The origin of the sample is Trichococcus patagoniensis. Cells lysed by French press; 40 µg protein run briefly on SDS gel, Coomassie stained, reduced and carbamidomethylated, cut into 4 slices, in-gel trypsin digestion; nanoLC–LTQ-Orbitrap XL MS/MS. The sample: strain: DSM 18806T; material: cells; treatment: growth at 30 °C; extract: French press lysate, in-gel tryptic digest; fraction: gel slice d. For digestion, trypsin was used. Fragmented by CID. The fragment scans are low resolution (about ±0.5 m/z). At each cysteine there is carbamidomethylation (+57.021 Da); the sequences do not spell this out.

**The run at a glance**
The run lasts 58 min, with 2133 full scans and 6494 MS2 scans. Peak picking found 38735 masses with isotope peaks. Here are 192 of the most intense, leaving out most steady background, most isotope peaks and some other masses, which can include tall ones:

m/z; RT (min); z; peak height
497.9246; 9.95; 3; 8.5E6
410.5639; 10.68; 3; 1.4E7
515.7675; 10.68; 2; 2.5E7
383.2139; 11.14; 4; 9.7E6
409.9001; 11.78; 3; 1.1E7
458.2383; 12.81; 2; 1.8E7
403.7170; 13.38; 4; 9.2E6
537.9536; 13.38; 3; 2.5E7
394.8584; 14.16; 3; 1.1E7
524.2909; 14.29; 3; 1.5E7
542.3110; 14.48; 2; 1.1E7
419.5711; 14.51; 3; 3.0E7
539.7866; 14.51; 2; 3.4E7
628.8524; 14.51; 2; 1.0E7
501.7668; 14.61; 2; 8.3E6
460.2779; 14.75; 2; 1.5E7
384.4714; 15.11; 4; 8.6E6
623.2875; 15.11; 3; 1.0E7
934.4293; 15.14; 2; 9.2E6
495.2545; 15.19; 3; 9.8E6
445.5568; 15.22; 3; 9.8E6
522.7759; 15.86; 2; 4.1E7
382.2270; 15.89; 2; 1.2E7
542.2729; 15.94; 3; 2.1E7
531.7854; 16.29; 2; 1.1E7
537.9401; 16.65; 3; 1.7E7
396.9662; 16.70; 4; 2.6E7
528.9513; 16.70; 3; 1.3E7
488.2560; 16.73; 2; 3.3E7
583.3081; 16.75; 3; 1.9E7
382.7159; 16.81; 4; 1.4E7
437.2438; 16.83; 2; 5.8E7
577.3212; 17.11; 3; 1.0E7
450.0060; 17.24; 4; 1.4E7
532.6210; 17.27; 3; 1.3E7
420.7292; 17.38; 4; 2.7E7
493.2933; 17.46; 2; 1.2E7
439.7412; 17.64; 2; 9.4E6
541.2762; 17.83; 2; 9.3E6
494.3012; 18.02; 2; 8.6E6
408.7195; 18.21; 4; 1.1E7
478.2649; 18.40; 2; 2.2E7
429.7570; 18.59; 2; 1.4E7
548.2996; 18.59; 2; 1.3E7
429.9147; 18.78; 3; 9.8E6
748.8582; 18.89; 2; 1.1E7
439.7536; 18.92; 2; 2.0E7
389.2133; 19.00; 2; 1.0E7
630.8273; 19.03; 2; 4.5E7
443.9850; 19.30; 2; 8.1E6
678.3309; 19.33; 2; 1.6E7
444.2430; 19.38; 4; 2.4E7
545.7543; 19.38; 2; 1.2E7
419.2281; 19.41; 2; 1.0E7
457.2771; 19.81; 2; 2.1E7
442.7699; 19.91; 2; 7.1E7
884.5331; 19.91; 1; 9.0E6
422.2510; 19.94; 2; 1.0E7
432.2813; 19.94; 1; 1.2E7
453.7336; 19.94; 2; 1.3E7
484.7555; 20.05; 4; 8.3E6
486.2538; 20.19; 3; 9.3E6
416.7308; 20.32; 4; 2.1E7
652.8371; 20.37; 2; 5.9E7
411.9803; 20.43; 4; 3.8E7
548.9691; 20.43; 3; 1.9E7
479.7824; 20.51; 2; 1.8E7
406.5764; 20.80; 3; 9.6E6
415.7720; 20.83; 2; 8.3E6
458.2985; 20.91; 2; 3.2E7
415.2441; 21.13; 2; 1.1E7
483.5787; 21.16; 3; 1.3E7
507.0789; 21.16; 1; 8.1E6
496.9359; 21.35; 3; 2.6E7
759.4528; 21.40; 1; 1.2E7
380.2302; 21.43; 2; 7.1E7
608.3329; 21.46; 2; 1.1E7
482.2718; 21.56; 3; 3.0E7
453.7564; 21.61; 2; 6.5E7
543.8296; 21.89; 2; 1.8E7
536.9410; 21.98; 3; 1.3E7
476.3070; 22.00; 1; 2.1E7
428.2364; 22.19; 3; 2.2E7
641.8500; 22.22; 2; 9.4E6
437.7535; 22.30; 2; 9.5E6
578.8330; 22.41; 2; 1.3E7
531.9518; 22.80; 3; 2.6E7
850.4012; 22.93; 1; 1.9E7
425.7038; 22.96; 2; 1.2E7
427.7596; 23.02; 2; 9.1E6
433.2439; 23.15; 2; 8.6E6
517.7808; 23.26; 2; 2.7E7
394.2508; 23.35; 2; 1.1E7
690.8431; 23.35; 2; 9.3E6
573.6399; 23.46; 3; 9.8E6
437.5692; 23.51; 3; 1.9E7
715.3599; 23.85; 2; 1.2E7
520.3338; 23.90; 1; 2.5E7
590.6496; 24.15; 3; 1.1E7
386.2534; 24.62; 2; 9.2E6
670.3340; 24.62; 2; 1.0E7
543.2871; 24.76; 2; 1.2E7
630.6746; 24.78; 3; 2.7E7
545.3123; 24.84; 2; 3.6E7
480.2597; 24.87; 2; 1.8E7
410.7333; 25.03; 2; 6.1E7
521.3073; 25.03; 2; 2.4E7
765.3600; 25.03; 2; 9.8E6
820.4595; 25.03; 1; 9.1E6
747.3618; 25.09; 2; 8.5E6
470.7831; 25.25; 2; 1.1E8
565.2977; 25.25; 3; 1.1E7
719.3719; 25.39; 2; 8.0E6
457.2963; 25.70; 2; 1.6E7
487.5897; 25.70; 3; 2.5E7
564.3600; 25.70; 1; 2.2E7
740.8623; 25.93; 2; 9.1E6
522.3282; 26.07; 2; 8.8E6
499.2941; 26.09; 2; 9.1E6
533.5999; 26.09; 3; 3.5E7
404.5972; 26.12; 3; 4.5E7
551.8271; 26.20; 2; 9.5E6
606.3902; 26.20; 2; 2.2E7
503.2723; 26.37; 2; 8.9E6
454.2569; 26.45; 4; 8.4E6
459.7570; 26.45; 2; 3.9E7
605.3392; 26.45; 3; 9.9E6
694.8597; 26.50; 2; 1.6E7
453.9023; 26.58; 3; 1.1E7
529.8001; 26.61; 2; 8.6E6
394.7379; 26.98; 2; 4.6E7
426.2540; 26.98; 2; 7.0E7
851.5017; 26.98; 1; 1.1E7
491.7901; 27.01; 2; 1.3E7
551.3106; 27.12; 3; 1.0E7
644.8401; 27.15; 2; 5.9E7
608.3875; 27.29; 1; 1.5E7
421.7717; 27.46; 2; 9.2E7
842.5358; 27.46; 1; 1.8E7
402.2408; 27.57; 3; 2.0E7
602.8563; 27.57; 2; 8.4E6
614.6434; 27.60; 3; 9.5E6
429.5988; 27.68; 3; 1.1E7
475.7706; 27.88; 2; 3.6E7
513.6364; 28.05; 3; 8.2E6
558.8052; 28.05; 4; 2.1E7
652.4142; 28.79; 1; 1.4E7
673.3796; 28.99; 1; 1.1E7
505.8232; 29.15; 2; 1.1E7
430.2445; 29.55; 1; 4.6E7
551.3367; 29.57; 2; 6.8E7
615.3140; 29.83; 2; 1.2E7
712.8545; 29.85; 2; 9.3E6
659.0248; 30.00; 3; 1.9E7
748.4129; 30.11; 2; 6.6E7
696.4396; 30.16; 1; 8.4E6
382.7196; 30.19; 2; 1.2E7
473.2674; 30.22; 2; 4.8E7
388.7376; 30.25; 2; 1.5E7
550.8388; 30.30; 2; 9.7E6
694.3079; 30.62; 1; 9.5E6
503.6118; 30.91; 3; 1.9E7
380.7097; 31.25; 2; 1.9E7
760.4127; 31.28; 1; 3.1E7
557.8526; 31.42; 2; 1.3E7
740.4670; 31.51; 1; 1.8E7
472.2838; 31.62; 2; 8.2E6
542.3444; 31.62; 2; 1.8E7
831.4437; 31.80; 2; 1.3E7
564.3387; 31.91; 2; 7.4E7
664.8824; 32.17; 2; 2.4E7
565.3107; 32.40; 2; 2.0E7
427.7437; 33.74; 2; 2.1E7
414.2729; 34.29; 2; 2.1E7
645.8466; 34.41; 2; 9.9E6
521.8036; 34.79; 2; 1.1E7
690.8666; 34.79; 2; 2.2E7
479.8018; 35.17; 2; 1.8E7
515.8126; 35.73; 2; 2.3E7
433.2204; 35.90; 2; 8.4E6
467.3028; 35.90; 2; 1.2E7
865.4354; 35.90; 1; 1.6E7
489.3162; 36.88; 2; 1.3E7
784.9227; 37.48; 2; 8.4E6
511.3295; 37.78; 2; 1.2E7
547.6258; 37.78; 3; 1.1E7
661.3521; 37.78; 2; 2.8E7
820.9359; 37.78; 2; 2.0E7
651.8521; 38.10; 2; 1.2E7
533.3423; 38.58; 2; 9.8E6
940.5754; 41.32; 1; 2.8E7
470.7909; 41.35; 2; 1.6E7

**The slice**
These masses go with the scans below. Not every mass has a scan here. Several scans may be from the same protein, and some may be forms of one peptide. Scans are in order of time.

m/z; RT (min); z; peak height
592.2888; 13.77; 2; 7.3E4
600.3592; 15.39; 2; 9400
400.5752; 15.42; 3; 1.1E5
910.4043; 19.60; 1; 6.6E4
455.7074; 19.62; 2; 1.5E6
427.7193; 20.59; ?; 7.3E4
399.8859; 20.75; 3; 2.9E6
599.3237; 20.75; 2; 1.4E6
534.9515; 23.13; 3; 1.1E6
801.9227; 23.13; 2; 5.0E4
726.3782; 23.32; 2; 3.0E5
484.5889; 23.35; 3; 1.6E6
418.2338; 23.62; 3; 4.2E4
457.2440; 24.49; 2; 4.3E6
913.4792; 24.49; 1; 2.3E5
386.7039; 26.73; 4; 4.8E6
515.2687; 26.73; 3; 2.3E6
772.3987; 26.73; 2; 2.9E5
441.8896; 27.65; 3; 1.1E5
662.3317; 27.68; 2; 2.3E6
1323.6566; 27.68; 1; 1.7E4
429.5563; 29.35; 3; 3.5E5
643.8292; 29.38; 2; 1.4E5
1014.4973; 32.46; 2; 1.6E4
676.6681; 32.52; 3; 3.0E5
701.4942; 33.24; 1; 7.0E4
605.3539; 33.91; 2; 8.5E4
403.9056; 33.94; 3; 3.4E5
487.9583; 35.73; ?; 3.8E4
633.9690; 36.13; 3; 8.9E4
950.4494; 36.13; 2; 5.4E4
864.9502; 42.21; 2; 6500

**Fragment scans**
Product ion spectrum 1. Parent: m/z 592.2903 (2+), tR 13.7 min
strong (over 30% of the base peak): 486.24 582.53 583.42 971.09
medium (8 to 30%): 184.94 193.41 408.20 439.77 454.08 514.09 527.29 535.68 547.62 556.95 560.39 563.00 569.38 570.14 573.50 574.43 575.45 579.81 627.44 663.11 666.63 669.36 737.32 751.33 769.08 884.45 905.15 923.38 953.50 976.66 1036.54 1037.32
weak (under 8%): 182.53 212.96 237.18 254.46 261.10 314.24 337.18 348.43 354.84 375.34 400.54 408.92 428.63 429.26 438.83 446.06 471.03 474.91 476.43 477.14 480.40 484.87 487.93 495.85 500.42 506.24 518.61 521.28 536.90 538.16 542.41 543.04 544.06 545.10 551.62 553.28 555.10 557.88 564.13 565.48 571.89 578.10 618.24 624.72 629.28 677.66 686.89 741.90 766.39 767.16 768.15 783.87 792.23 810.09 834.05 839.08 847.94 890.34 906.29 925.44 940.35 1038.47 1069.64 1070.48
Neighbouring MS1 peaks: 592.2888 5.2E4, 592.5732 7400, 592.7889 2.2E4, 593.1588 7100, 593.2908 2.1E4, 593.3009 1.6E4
Candidate sequences: {"LVSM(+15.99)TDM(+15.99)LNK": "confident"}
Source protein: Fructose-bisphosphate aldolase (C8U37_11733, A0A2T5IF45)
Assigned peaks: 971.09 y_8, 486.24 y_8++, 923.38 b_8, 737.32 y_6, 535.68 y_9++, 184.94 a_2, 663.11 b_6, 884.45 y_7, 429.26 b_4-H2O, 212.96 b_2, 521.28 y_4, 792.23 b_7-H2O, 261.10 y_2, 618.24 y_5-H2O

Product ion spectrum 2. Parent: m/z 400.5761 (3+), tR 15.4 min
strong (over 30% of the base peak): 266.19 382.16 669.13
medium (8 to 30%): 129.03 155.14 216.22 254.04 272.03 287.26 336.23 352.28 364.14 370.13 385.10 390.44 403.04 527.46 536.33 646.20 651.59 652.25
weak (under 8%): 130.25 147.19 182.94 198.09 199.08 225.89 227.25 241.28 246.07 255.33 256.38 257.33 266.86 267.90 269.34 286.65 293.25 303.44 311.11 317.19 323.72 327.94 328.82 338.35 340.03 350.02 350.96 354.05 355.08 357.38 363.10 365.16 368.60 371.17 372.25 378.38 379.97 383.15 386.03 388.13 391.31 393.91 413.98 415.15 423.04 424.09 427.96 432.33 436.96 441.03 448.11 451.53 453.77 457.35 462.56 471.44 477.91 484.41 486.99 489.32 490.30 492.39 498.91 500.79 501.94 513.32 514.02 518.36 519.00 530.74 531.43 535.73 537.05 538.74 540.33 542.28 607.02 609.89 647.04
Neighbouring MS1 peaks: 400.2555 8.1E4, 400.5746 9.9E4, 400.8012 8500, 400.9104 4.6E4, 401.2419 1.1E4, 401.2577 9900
Candidate sequences: {"KAQLIDVREK": "confident"}
Source protein: Rhodanese-related sulfurtransferase (C8U37_10719, A0A2T5ILE6)
Assigned peaks: 266.19 y_4++, 669.13 b_6, 536.33 y_9++ or b_5-H2O, 216.22 y_5+++, 254.04 y_6+++, 385.10 b_7++, 646.20 y_5, 527.46 b_9++ or y_9-H2O++, 129.03 y_1-H2O, 432.33 y_3, 147.19 y_1, 647.04 y_5 isotope

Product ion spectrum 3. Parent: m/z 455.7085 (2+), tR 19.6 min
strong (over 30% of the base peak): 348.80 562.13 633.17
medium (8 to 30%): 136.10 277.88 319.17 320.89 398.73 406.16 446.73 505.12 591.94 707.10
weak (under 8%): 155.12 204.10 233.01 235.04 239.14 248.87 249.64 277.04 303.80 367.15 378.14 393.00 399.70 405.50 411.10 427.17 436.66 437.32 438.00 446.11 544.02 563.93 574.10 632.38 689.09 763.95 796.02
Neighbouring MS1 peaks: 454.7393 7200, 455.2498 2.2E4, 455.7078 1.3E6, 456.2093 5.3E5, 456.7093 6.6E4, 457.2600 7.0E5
Candidate sequences: {"GGYAGWDGK": "confident"}
Source protein: Rhodanese-related sulfurtransferase (C8U37_10719, A0A2T5ILE6)
Assigned peaks: 562.13 y_5, 348.80 b_4, 633.17 y_6, 398.73 y_7++, 277.88 b_3, 446.73 prec-H2O++, 136.10 immonium Y, 505.12 y_4, 406.16 b_5, 707.10 b_7, 319.17 y_3, 591.94 b_6, 796.02 y_7, 204.10 y_2, 378.14 a_5, 689.09 b_7-H2O

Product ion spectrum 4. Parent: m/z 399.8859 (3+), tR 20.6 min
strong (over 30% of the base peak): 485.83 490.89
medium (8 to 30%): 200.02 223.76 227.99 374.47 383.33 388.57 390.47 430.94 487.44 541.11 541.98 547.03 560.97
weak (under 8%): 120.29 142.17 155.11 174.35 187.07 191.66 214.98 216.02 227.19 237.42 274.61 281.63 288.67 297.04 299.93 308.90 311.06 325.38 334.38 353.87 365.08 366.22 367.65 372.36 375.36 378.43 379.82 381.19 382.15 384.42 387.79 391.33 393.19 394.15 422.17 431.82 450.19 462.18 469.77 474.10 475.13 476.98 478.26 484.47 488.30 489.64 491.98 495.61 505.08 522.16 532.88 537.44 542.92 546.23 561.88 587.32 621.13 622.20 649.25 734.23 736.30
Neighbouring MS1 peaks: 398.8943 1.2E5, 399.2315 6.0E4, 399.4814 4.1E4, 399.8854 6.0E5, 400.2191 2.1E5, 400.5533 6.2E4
Candidate sequences: {"NIAYSAFKQR": "confident"}
Source protein: Rhodanese-related sulfurtransferase (C8U37_10719, A0A2T5ILE6)
Assigned peaks: 485.83 y_8++, 200.02 a_2, 227.99 b_2, 450.19 y_7++, 325.38 y_5++

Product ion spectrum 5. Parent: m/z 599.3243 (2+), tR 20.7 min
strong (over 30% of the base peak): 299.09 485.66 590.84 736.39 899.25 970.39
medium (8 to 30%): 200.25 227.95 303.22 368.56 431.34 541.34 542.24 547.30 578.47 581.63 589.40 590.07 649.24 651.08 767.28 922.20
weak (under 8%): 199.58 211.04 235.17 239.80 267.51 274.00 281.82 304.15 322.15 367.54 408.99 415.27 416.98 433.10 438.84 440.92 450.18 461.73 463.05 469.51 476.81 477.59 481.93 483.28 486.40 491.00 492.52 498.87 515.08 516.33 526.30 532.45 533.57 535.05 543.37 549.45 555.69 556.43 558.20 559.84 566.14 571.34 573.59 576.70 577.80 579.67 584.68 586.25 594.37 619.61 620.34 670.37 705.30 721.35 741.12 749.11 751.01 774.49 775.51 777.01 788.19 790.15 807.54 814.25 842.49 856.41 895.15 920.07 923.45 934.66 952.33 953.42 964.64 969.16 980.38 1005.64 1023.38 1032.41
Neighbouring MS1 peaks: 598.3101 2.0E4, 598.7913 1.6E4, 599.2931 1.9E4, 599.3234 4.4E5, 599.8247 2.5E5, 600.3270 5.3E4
Candidate sequences: {"NIAYSAFKQR": "confident"}
Source protein: Rhodanese-related sulfurtransferase (C8U37_10719, A0A2T5ILE6)
Assigned peaks: 970.39 y_8, 485.66 y_8++, 899.25 y_7, 736.39 y_6, 299.09 b_3, 590.07 prec-H2O++, 227.95 b_2, 649.24 y_5, 200.25 a_2, 578.47 y_4, 303.22 y_2, 431.34 y_3, 368.56 y_6++, 767.28 b_7, 211.04 b_2-NH3, 620.34 b_6, 1023.38 b_9, 952.33 y_8-H2O

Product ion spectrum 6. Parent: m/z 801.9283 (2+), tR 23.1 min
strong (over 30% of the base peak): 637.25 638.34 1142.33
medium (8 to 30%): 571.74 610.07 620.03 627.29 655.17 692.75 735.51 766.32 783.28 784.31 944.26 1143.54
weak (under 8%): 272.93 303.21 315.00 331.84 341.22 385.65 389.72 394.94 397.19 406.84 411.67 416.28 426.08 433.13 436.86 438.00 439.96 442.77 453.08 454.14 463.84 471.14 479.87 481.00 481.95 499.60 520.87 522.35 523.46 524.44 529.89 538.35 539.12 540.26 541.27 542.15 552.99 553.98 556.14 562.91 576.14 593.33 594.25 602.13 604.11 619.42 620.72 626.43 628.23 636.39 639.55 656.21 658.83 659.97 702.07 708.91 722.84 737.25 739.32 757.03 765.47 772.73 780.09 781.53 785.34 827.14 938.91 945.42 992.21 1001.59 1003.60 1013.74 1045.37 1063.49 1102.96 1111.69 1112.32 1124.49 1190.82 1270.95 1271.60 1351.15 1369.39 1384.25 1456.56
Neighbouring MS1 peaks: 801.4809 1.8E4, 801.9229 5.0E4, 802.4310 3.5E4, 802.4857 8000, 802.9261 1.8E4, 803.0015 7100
Candidate sequences: {"AFLEPTPEQVKESK": "confident"}
Source protein: Phosphoribosylformylglycinamidine synthase subunit PurL (purL, A0A2T5IIH5)
Assigned peaks: 1142.33 y_10, 627.29 y_11-H2O++, 692.75 y_12++, 571.74 y_10++, 944.26 y_8, 766.32 y_13++, 1271.60 y_11, 945.42 y_8 isotope

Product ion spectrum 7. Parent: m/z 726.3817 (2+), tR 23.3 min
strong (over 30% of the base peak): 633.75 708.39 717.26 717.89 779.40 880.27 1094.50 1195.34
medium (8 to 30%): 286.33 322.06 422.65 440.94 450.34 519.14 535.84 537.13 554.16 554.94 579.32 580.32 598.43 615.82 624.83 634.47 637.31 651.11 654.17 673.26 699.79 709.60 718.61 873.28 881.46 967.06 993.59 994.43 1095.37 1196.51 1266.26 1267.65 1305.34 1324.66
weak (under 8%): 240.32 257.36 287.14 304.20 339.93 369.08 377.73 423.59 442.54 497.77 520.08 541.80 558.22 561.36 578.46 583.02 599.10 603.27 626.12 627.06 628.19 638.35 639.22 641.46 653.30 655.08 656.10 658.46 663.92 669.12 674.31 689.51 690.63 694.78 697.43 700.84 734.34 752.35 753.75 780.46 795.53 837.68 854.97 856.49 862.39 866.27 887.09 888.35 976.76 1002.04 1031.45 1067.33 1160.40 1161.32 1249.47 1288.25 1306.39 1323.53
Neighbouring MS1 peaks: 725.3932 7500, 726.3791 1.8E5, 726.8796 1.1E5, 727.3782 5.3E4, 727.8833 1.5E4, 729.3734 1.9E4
Candidate sequences: {"NAATTLTAEEFRK": "confident"}
Source protein: Rhodanese-related sulfurtransferase (C8U37_10719, A0A2T5ILE6)
Assigned peaks: 708.39 y_5, 880.27 y_7, 1094.50 y_9, 779.40 y_6, 717.26 prec-H2O++, 1195.34 y_10, 633.75 y_11++, 881.46 y_7 isotope, 598.43 y_10++, 993.59 y_8, 1095.37 y_9 isotope, 1196.51 y_10 isotope, 450.34 y_3, 579.32 y_4, 440.94 y_7++, 873.28 b_9, 673.26 b_7, 554.16 b_6-H2O, 286.33 y_2-NH3, 780.46 y_6 isotope, 862.39 y_7-H2O, 674.31 b_7 isotope, 561.36 y_4-H2O, 856.49 b_9-NH3

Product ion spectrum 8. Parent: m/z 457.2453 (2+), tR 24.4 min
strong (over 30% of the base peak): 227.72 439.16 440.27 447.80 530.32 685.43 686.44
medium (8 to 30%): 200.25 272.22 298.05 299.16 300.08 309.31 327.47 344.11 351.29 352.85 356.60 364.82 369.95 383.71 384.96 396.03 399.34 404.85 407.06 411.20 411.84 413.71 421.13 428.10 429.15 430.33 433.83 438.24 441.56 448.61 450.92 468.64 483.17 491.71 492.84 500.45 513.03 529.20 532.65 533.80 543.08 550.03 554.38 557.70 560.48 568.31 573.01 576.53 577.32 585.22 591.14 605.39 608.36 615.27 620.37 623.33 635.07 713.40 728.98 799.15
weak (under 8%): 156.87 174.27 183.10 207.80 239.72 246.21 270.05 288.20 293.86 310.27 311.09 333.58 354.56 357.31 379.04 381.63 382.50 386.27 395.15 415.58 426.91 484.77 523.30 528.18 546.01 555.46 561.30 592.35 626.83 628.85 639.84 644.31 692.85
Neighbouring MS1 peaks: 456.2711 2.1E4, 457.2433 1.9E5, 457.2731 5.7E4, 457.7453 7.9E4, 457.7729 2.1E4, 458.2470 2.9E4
Relative to scan 5, the neutral mass is about 284.16 Da lighter. Recurring here: scan 5's b_3 and b_6. Shifted by that mass: scan 5's y_7 to 615.27 (y_5 here), y_8 to 686.44 (y_6 here).
Candidate sequences: {"NIAYSAFK": "probable"}
Source protein: Rhodanese-related sulfurtransferase (C8U37_10719, A0A2T5ILE6)
Assigned peaks: 447.80 prec-H2O++, 686.44 y_6, 299.16 b_3, 620.37 b_6, 200.25 a_2, 615.27 y_5

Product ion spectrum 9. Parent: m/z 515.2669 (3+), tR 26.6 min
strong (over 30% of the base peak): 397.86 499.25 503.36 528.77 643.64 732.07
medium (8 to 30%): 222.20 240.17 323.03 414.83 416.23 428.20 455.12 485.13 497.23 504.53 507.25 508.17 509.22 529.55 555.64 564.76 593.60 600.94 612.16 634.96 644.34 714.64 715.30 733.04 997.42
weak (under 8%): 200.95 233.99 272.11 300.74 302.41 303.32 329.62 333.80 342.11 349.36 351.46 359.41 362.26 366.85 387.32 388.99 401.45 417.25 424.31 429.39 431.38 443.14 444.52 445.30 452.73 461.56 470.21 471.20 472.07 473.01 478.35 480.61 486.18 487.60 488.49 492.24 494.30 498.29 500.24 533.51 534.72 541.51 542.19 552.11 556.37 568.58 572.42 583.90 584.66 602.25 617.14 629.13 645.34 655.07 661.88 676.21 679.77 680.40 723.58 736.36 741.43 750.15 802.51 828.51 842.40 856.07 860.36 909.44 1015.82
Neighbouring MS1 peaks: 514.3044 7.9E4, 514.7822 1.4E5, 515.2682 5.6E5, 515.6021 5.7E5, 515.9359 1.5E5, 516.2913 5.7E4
Candidate sequences: {"EKTEFDAGHILGAR": "confident"}
Source protein: Rhodanese-related sulfurtransferase (C8U37_10719, A0A2T5ILE6)
Assigned peaks: 643.64 y_12++, 397.86 y_8++, 528.77 y_10++, 499.25 b_9-H2O++, 509.22 prec-H2O+++, 416.23 y_4, 455.12 y_9++, 593.60 y_11++, 997.42 b_9-H2O, 240.17 b_2-H2O, 414.83 b_11+++, 564.76 b_10++, 909.44 y_9, 417.25 y_4 isotope

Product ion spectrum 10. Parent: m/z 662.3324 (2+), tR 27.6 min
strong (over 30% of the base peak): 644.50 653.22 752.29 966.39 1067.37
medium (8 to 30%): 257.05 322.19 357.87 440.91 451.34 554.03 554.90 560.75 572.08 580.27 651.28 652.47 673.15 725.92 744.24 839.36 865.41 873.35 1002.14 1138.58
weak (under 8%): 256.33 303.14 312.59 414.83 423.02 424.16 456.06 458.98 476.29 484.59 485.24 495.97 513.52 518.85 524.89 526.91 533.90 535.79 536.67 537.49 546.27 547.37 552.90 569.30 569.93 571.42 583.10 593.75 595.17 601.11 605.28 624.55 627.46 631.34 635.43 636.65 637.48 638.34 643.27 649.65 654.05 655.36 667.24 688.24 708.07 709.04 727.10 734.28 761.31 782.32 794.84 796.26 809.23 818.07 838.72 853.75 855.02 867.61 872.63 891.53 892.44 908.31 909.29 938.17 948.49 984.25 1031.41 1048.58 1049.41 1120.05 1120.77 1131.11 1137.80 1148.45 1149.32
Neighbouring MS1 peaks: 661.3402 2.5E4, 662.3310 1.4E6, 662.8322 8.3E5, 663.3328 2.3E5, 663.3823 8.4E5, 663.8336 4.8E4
Compared with scan 7, the neutral mass is about 128.10 Da lighter. The peaks in common include scan 7's b_7 and b_9. Moved by the same mass: scan 7's y_3 to 322.19 (y_2 here), y_4 to 451.34 (y_3 here), y_5 to 580.27 (y_4 here), y_6 to 651.28 (y_5 here), y_7 to 752.29 (y_6 here).
Candidate sequences: {"NAATTLTAEEFR": "confident"}
Source protein: Rhodanese-related sulfurtransferase (C8U37_10719, A0A2T5ILE6)
Assigned peaks: 653.22 prec-H2O++, 752.29 y_6, 1067.37 y_9, 966.39 y_8, 651.28 y_5, 865.41 y_7, 572.08 b_6, 580.27 y_4, 1138.58 y_10, 554.03 b_6-H2O, 451.34 y_3, 357.87 b_4, 322.19 y_2, 873.35 b_9, 257.05 b_3, 673.15 b_7, 560.75 y_10-H2O++, 554.90 b_6-H2O isotope, 744.24 b_8, 1149.32 b_11, 1049.41 y_9-H2O, 948.49 y_8-H2O

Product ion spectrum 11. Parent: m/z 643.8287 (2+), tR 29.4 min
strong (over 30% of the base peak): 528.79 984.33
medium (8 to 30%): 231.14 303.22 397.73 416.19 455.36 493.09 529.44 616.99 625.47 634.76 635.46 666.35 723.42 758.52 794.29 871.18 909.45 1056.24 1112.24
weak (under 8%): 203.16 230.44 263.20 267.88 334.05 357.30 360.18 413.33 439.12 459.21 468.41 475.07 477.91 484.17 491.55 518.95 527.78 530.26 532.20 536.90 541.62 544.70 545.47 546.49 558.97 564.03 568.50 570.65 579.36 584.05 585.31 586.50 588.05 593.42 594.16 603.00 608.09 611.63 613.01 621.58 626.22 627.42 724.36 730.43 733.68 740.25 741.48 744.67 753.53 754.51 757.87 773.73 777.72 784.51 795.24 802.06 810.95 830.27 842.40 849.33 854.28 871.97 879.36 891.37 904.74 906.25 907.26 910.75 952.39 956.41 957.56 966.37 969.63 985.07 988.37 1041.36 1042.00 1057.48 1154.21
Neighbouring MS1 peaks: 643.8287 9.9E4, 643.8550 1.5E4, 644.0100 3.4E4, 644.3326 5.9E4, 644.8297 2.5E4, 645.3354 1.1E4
Compared with scan 9, the neutral mass is about 257.14 Da lighter. The peaks in common include that scan's y_4, y_8++, y_9, y_9++ and y_10++.
Candidate sequences: {"TEFDAGHILGAR": "confident"}
Source protein: Rhodanese-related sulfurtransferase (C8U37_10719, A0A2T5ILE6)
Assigned peaks: 528.79 y_10++, 984.33 b_9, 871.18 b_8, 1056.24 y_10, 634.76 prec-H2O++, 723.42 y_7, 529.44 y_5, 666.35 y_6, 909.45 y_9, 303.22 y_3, 794.29 y_8, 455.36 y_9++, 397.73 y_8++, 416.19 y_4, 1112.24 b_11, 493.09 b_4, 231.14 b_2, 891.37 y_9-H2O, 1041.36 b_10, 966.37 b_9-H2O, 795.24 y_8 isotope, 564.03 b_5, 203.16 a_2, 956.41 a_9, 475.07 b_4-H2O, 530.26 y_5 isotope, 724.36 y_7 isotope

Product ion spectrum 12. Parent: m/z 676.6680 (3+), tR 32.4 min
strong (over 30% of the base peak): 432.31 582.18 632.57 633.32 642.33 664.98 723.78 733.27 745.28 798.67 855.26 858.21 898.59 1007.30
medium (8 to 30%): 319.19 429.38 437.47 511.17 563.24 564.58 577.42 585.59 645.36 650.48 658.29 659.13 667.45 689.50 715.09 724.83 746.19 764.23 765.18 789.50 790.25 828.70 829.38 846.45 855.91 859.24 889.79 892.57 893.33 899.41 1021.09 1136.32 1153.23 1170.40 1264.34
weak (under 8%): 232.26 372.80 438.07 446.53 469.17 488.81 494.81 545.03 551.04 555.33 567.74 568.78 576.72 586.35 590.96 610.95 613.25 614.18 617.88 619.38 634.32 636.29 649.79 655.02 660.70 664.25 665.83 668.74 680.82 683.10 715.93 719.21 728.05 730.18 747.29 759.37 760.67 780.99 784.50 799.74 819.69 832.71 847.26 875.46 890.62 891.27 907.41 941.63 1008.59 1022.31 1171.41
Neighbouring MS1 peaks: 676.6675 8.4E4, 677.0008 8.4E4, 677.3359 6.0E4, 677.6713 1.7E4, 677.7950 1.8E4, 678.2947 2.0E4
Candidate sequences: {"KDQPIYLYDQNSMLSGR": "confident"}
Source protein: Rhodanese-related sulfurtransferase (C8U37_10719, A0A2T5ILE6)
Assigned peaks: 855.26 b_14++, 745.28 b_6, 642.33 y_11++, 858.21 b_7, 733.27 b_12++, 898.59 b_15++, 798.67 b_13++, 723.78 y_12++, 432.31 y_4, 582.18 b_5, 632.57 b_10++, 1007.30 y_9, 319.19 y_3, 846.45 b_14-H2O++, 764.23 y_7, 563.24 y_5, 585.59 y_10++, 746.19 b_6 isotope, 828.70 y_14++, 1136.32 b_9, 1170.40 y_10, 859.24 b_7 isotope, 1264.34 b_10, 889.79 b_15-H2O++, 511.17 b_8++, 893.33 y_15++, 765.18 y_7 isotope, 469.17 b_4, 1171.41 y_10 isotope, 568.78 b_9++

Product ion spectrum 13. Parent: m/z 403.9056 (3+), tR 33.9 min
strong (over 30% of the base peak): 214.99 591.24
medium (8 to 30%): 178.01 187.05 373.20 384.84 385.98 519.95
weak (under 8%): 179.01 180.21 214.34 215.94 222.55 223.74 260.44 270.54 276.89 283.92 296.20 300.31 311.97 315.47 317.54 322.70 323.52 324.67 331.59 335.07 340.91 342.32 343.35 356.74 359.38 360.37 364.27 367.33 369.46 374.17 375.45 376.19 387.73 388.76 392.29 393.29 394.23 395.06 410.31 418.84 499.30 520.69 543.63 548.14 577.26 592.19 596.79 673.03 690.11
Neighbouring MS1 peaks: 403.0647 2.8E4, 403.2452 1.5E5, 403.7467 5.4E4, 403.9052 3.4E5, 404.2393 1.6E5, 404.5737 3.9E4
Candidate sequences: {"NGYKNIFILK": "confident"}
Source protein: Rhodanese-related sulfurtransferase (C8U37_10719, A0A2T5ILE6)
Assigned peaks: 187.05 y_3++, 519.95 y_8++, 373.20 y_3, 577.26 b_5, 335.07 b_3, 374.17 y_3 isotope

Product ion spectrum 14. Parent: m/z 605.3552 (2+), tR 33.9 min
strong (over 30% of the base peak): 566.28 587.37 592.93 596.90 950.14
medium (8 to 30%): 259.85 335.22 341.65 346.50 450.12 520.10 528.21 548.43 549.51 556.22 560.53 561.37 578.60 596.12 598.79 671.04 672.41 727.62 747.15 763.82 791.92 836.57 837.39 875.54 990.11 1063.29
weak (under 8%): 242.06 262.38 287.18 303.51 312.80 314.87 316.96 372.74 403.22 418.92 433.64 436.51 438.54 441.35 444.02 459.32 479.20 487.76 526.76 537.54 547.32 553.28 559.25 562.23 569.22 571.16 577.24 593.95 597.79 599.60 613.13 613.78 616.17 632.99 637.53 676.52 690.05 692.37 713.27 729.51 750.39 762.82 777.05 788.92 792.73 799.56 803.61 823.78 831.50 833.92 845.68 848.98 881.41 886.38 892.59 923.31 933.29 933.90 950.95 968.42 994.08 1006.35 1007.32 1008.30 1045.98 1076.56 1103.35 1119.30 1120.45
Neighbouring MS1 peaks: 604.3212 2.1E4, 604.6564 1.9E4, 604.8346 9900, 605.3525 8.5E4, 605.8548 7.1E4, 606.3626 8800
Candidate sequences: {"NGYKNIFILK": "confident"}
Source protein: Rhodanese-related sulfurtransferase (C8U37_10719, A0A2T5ILE6)
Assigned peaks: 596.90 prec-NH3++, 950.14 b_8, 875.54 y_7, 747.15 y_6, 596.12 prec-H2O++, 520.10 y_4, 1063.29 b_9, 548.43 y_9++, 259.85 y_2, 690.05 b_6, 933.29 b_8-NH3, 950.95 b_8 isotope, 616.17 y_5-NH3

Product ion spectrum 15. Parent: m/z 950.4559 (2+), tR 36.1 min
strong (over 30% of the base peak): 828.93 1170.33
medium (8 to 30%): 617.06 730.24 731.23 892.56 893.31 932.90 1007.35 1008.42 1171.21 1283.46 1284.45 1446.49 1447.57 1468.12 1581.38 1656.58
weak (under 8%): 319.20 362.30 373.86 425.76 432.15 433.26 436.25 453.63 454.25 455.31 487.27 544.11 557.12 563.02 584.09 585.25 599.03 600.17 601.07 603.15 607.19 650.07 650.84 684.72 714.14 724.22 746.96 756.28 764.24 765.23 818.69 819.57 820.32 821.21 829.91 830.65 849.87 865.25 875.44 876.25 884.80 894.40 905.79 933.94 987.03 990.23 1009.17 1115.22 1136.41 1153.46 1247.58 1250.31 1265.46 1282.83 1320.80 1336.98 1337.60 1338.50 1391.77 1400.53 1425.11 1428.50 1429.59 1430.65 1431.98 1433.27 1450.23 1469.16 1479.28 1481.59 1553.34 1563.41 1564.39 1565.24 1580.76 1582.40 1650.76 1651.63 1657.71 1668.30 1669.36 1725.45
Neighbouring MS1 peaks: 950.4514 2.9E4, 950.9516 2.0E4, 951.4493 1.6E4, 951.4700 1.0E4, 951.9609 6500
Compared with scan 12, the neutral mass is about 128.08 Da lighter. Shared peaks include scan 12's y_4, y_7, y_9, y_10 and y_14++. Moved by the same mass: that scan's b_6 to 617.06 (b_5 here), b_7 to 730.24 (b_6 here).
Candidate sequences: {"DQPIYLYDQNSMLSGR": "confident"}
Source protein: Rhodanese-related sulfurtransferase (C8U37_10719, A0A2T5ILE6)
Assigned peaks: 828.93 y_14++, 1170.33 y_10, 1446.49 y_12, 730.24 b_6, 1007.35 y_9, 1283.46 y_11, 1581.38 b_13, 893.31 b_7, 892.56 y_8 or y_15++, 1171.21 y_10 isotope, 617.06 b_5, 1284.45 y_11 isotope, 1447.57 y_12 isotope, 731.23 b_6 isotope, 1656.58 y_14, 1250.31 b_10, 1650.76 b_14-H2O, 432.15 y_4, 764.24 y_7, 599.03 b_5-H2O, 1582.40 b_13 isotope, 650.07 y_6, 1153.46 y_10-NH3, 1430.65 y_12-NH3 isotope, 1429.59 y_12-NH3, 1428.50 y_12-H2O, 1657.71 y_14 isotope, 433.26 y_4 isotope, 894.40 b_7 isotope, 1725.45 b_15

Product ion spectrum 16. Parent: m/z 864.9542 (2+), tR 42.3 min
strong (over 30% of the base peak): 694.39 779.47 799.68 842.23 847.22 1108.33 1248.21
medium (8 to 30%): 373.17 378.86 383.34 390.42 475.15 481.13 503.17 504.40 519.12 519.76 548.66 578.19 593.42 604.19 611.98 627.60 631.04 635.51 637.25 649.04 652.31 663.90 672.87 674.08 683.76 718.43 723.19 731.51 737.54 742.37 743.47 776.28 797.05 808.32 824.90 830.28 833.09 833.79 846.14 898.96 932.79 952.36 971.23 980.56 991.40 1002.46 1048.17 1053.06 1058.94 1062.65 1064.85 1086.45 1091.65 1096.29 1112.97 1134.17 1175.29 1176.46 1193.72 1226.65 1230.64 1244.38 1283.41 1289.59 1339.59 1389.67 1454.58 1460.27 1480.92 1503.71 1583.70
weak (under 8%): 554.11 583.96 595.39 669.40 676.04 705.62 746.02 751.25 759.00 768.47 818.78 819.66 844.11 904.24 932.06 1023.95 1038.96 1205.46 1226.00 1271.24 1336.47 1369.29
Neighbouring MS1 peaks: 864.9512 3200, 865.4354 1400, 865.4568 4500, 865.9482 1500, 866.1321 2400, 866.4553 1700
Candidate sequences: {"GNPLVNAMCVGLIDQK": "probable"}
Source protein: Phosphoribosylformylglycinamidine synthase subunit PurL (purL, A0A2T5IIH5)
Assigned peaks: 1248.21 y_11, 779.47 y_14++, 1226.65 b_12, 1339.59 b_13, 503.17 y_4, 1454.58 b_14, 373.17 y_3-NH3, 481.13 b_5, 578.19 b_6-NH3, 595.39 b_6

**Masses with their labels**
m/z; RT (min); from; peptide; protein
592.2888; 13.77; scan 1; LVSM(+15.99)TDM(+15.99)LNK; Fructose-bisphosphate aldolase (A0A2T5IF45)
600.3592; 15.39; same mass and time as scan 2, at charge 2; KAQLIDVREK; Rhodanese-related sulfurtransferase (A0A2T5ILE6)
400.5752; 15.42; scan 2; KAQLIDVREK; Rhodanese-related sulfurtransferase (A0A2T5ILE6)
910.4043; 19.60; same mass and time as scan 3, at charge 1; GGYAGWDGK; Rhodanese-related sulfurtransferase (A0A2T5ILE6)
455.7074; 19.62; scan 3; GGYAGWDGK; Rhodanese-related sulfurtransferase (A0A2T5ILE6)
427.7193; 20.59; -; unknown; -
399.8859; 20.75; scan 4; NIAYSAFKQR; Rhodanese-related sulfurtransferase (A0A2T5ILE6)
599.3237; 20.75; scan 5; NIAYSAFKQR; Rhodanese-related sulfurtransferase (A0A2T5ILE6)
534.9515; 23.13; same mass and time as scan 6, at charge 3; AFLEPTPEQVKESK; purL
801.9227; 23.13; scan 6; AFLEPTPEQVKESK; purL
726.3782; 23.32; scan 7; NAATTLTAEEFRK; Rhodanese-related sulfurtransferase (A0A2T5ILE6)
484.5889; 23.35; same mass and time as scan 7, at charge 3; NAATTLTAEEFRK; Rhodanese-related sulfurtransferase (A0A2T5ILE6)
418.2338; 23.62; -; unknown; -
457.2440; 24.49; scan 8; NIAYSAFK; Rhodanese-related sulfurtransferase (A0A2T5ILE6)
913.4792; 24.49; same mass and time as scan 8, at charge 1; NIAYSAFK; Rhodanese-related sulfurtransferase (A0A2T5ILE6)
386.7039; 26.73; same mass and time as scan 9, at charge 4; EKTEFDAGHILGAR; Rhodanese-related sulfurtransferase (A0A2T5ILE6)
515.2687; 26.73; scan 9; EKTEFDAGHILGAR; Rhodanese-related sulfurtransferase (A0A2T5ILE6)
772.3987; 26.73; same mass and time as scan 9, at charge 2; EKTEFDAGHILGAR; Rhodanese-related sulfurtransferase (A0A2T5ILE6)
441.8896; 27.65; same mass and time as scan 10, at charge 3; NAATTLTAEEFR; Rhodanese-related sulfurtransferase (A0A2T5ILE6)
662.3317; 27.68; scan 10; NAATTLTAEEFR; Rhodanese-related sulfurtransferase (A0A2T5ILE6)
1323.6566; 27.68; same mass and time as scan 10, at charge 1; NAATTLTAEEFR; Rhodanese-related sulfurtransferase (A0A2T5ILE6)
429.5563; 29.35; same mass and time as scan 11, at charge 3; TEFDAGHILGAR; Rhodanese-related sulfurtransferase (A0A2T5ILE6)
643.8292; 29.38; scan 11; TEFDAGHILGAR; Rhodanese-related sulfurtransferase (A0A2T5ILE6)
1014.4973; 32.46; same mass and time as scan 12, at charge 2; KDQPIYLYDQNSMLSGR; Rhodanese-related sulfurtransferase (A0A2T5ILE6)
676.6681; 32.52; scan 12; KDQPIYLYDQNSMLSGR; Rhodanese-related sulfurtransferase (A0A2T5ILE6)
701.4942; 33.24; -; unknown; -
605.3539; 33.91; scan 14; NGYKNIFILK; Rhodanese-related sulfurtransferase (A0A2T5ILE6)
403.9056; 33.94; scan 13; NGYKNIFILK; Rhodanese-related sulfurtransferase (A0A2T5ILE6)
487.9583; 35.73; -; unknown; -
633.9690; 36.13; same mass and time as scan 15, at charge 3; DQPIYLYDQNSMLSGR; Rhodanese-related sulfurtransferase (A0A2T5ILE6)
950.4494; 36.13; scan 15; DQPIYLYDQNSMLSGR; Rhodanese-related sulfurtransferase (A0A2T5ILE6)
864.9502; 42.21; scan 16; GNPLVNAMCVGLIDQK; purL

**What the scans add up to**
- Scans 2, 3, 4, 5, 7, 8, 9, 10, 11, 12, 13, 14 and 15: 11 peptides of Rhodanese-related sulfurtransferase (C8U37_10719, A0A2T5ILE6). These scans cover residues 33-45, 49-80, 86-102 and 110-128 of its 133 residues.
- Scans 6 and 16: 2 peptides of Phosphoribosylformylglycinamidine synthase subunit PurL (purL, A0A2T5IIH5). These scans cover residues 2-15 and 182-197 of its 742 residues.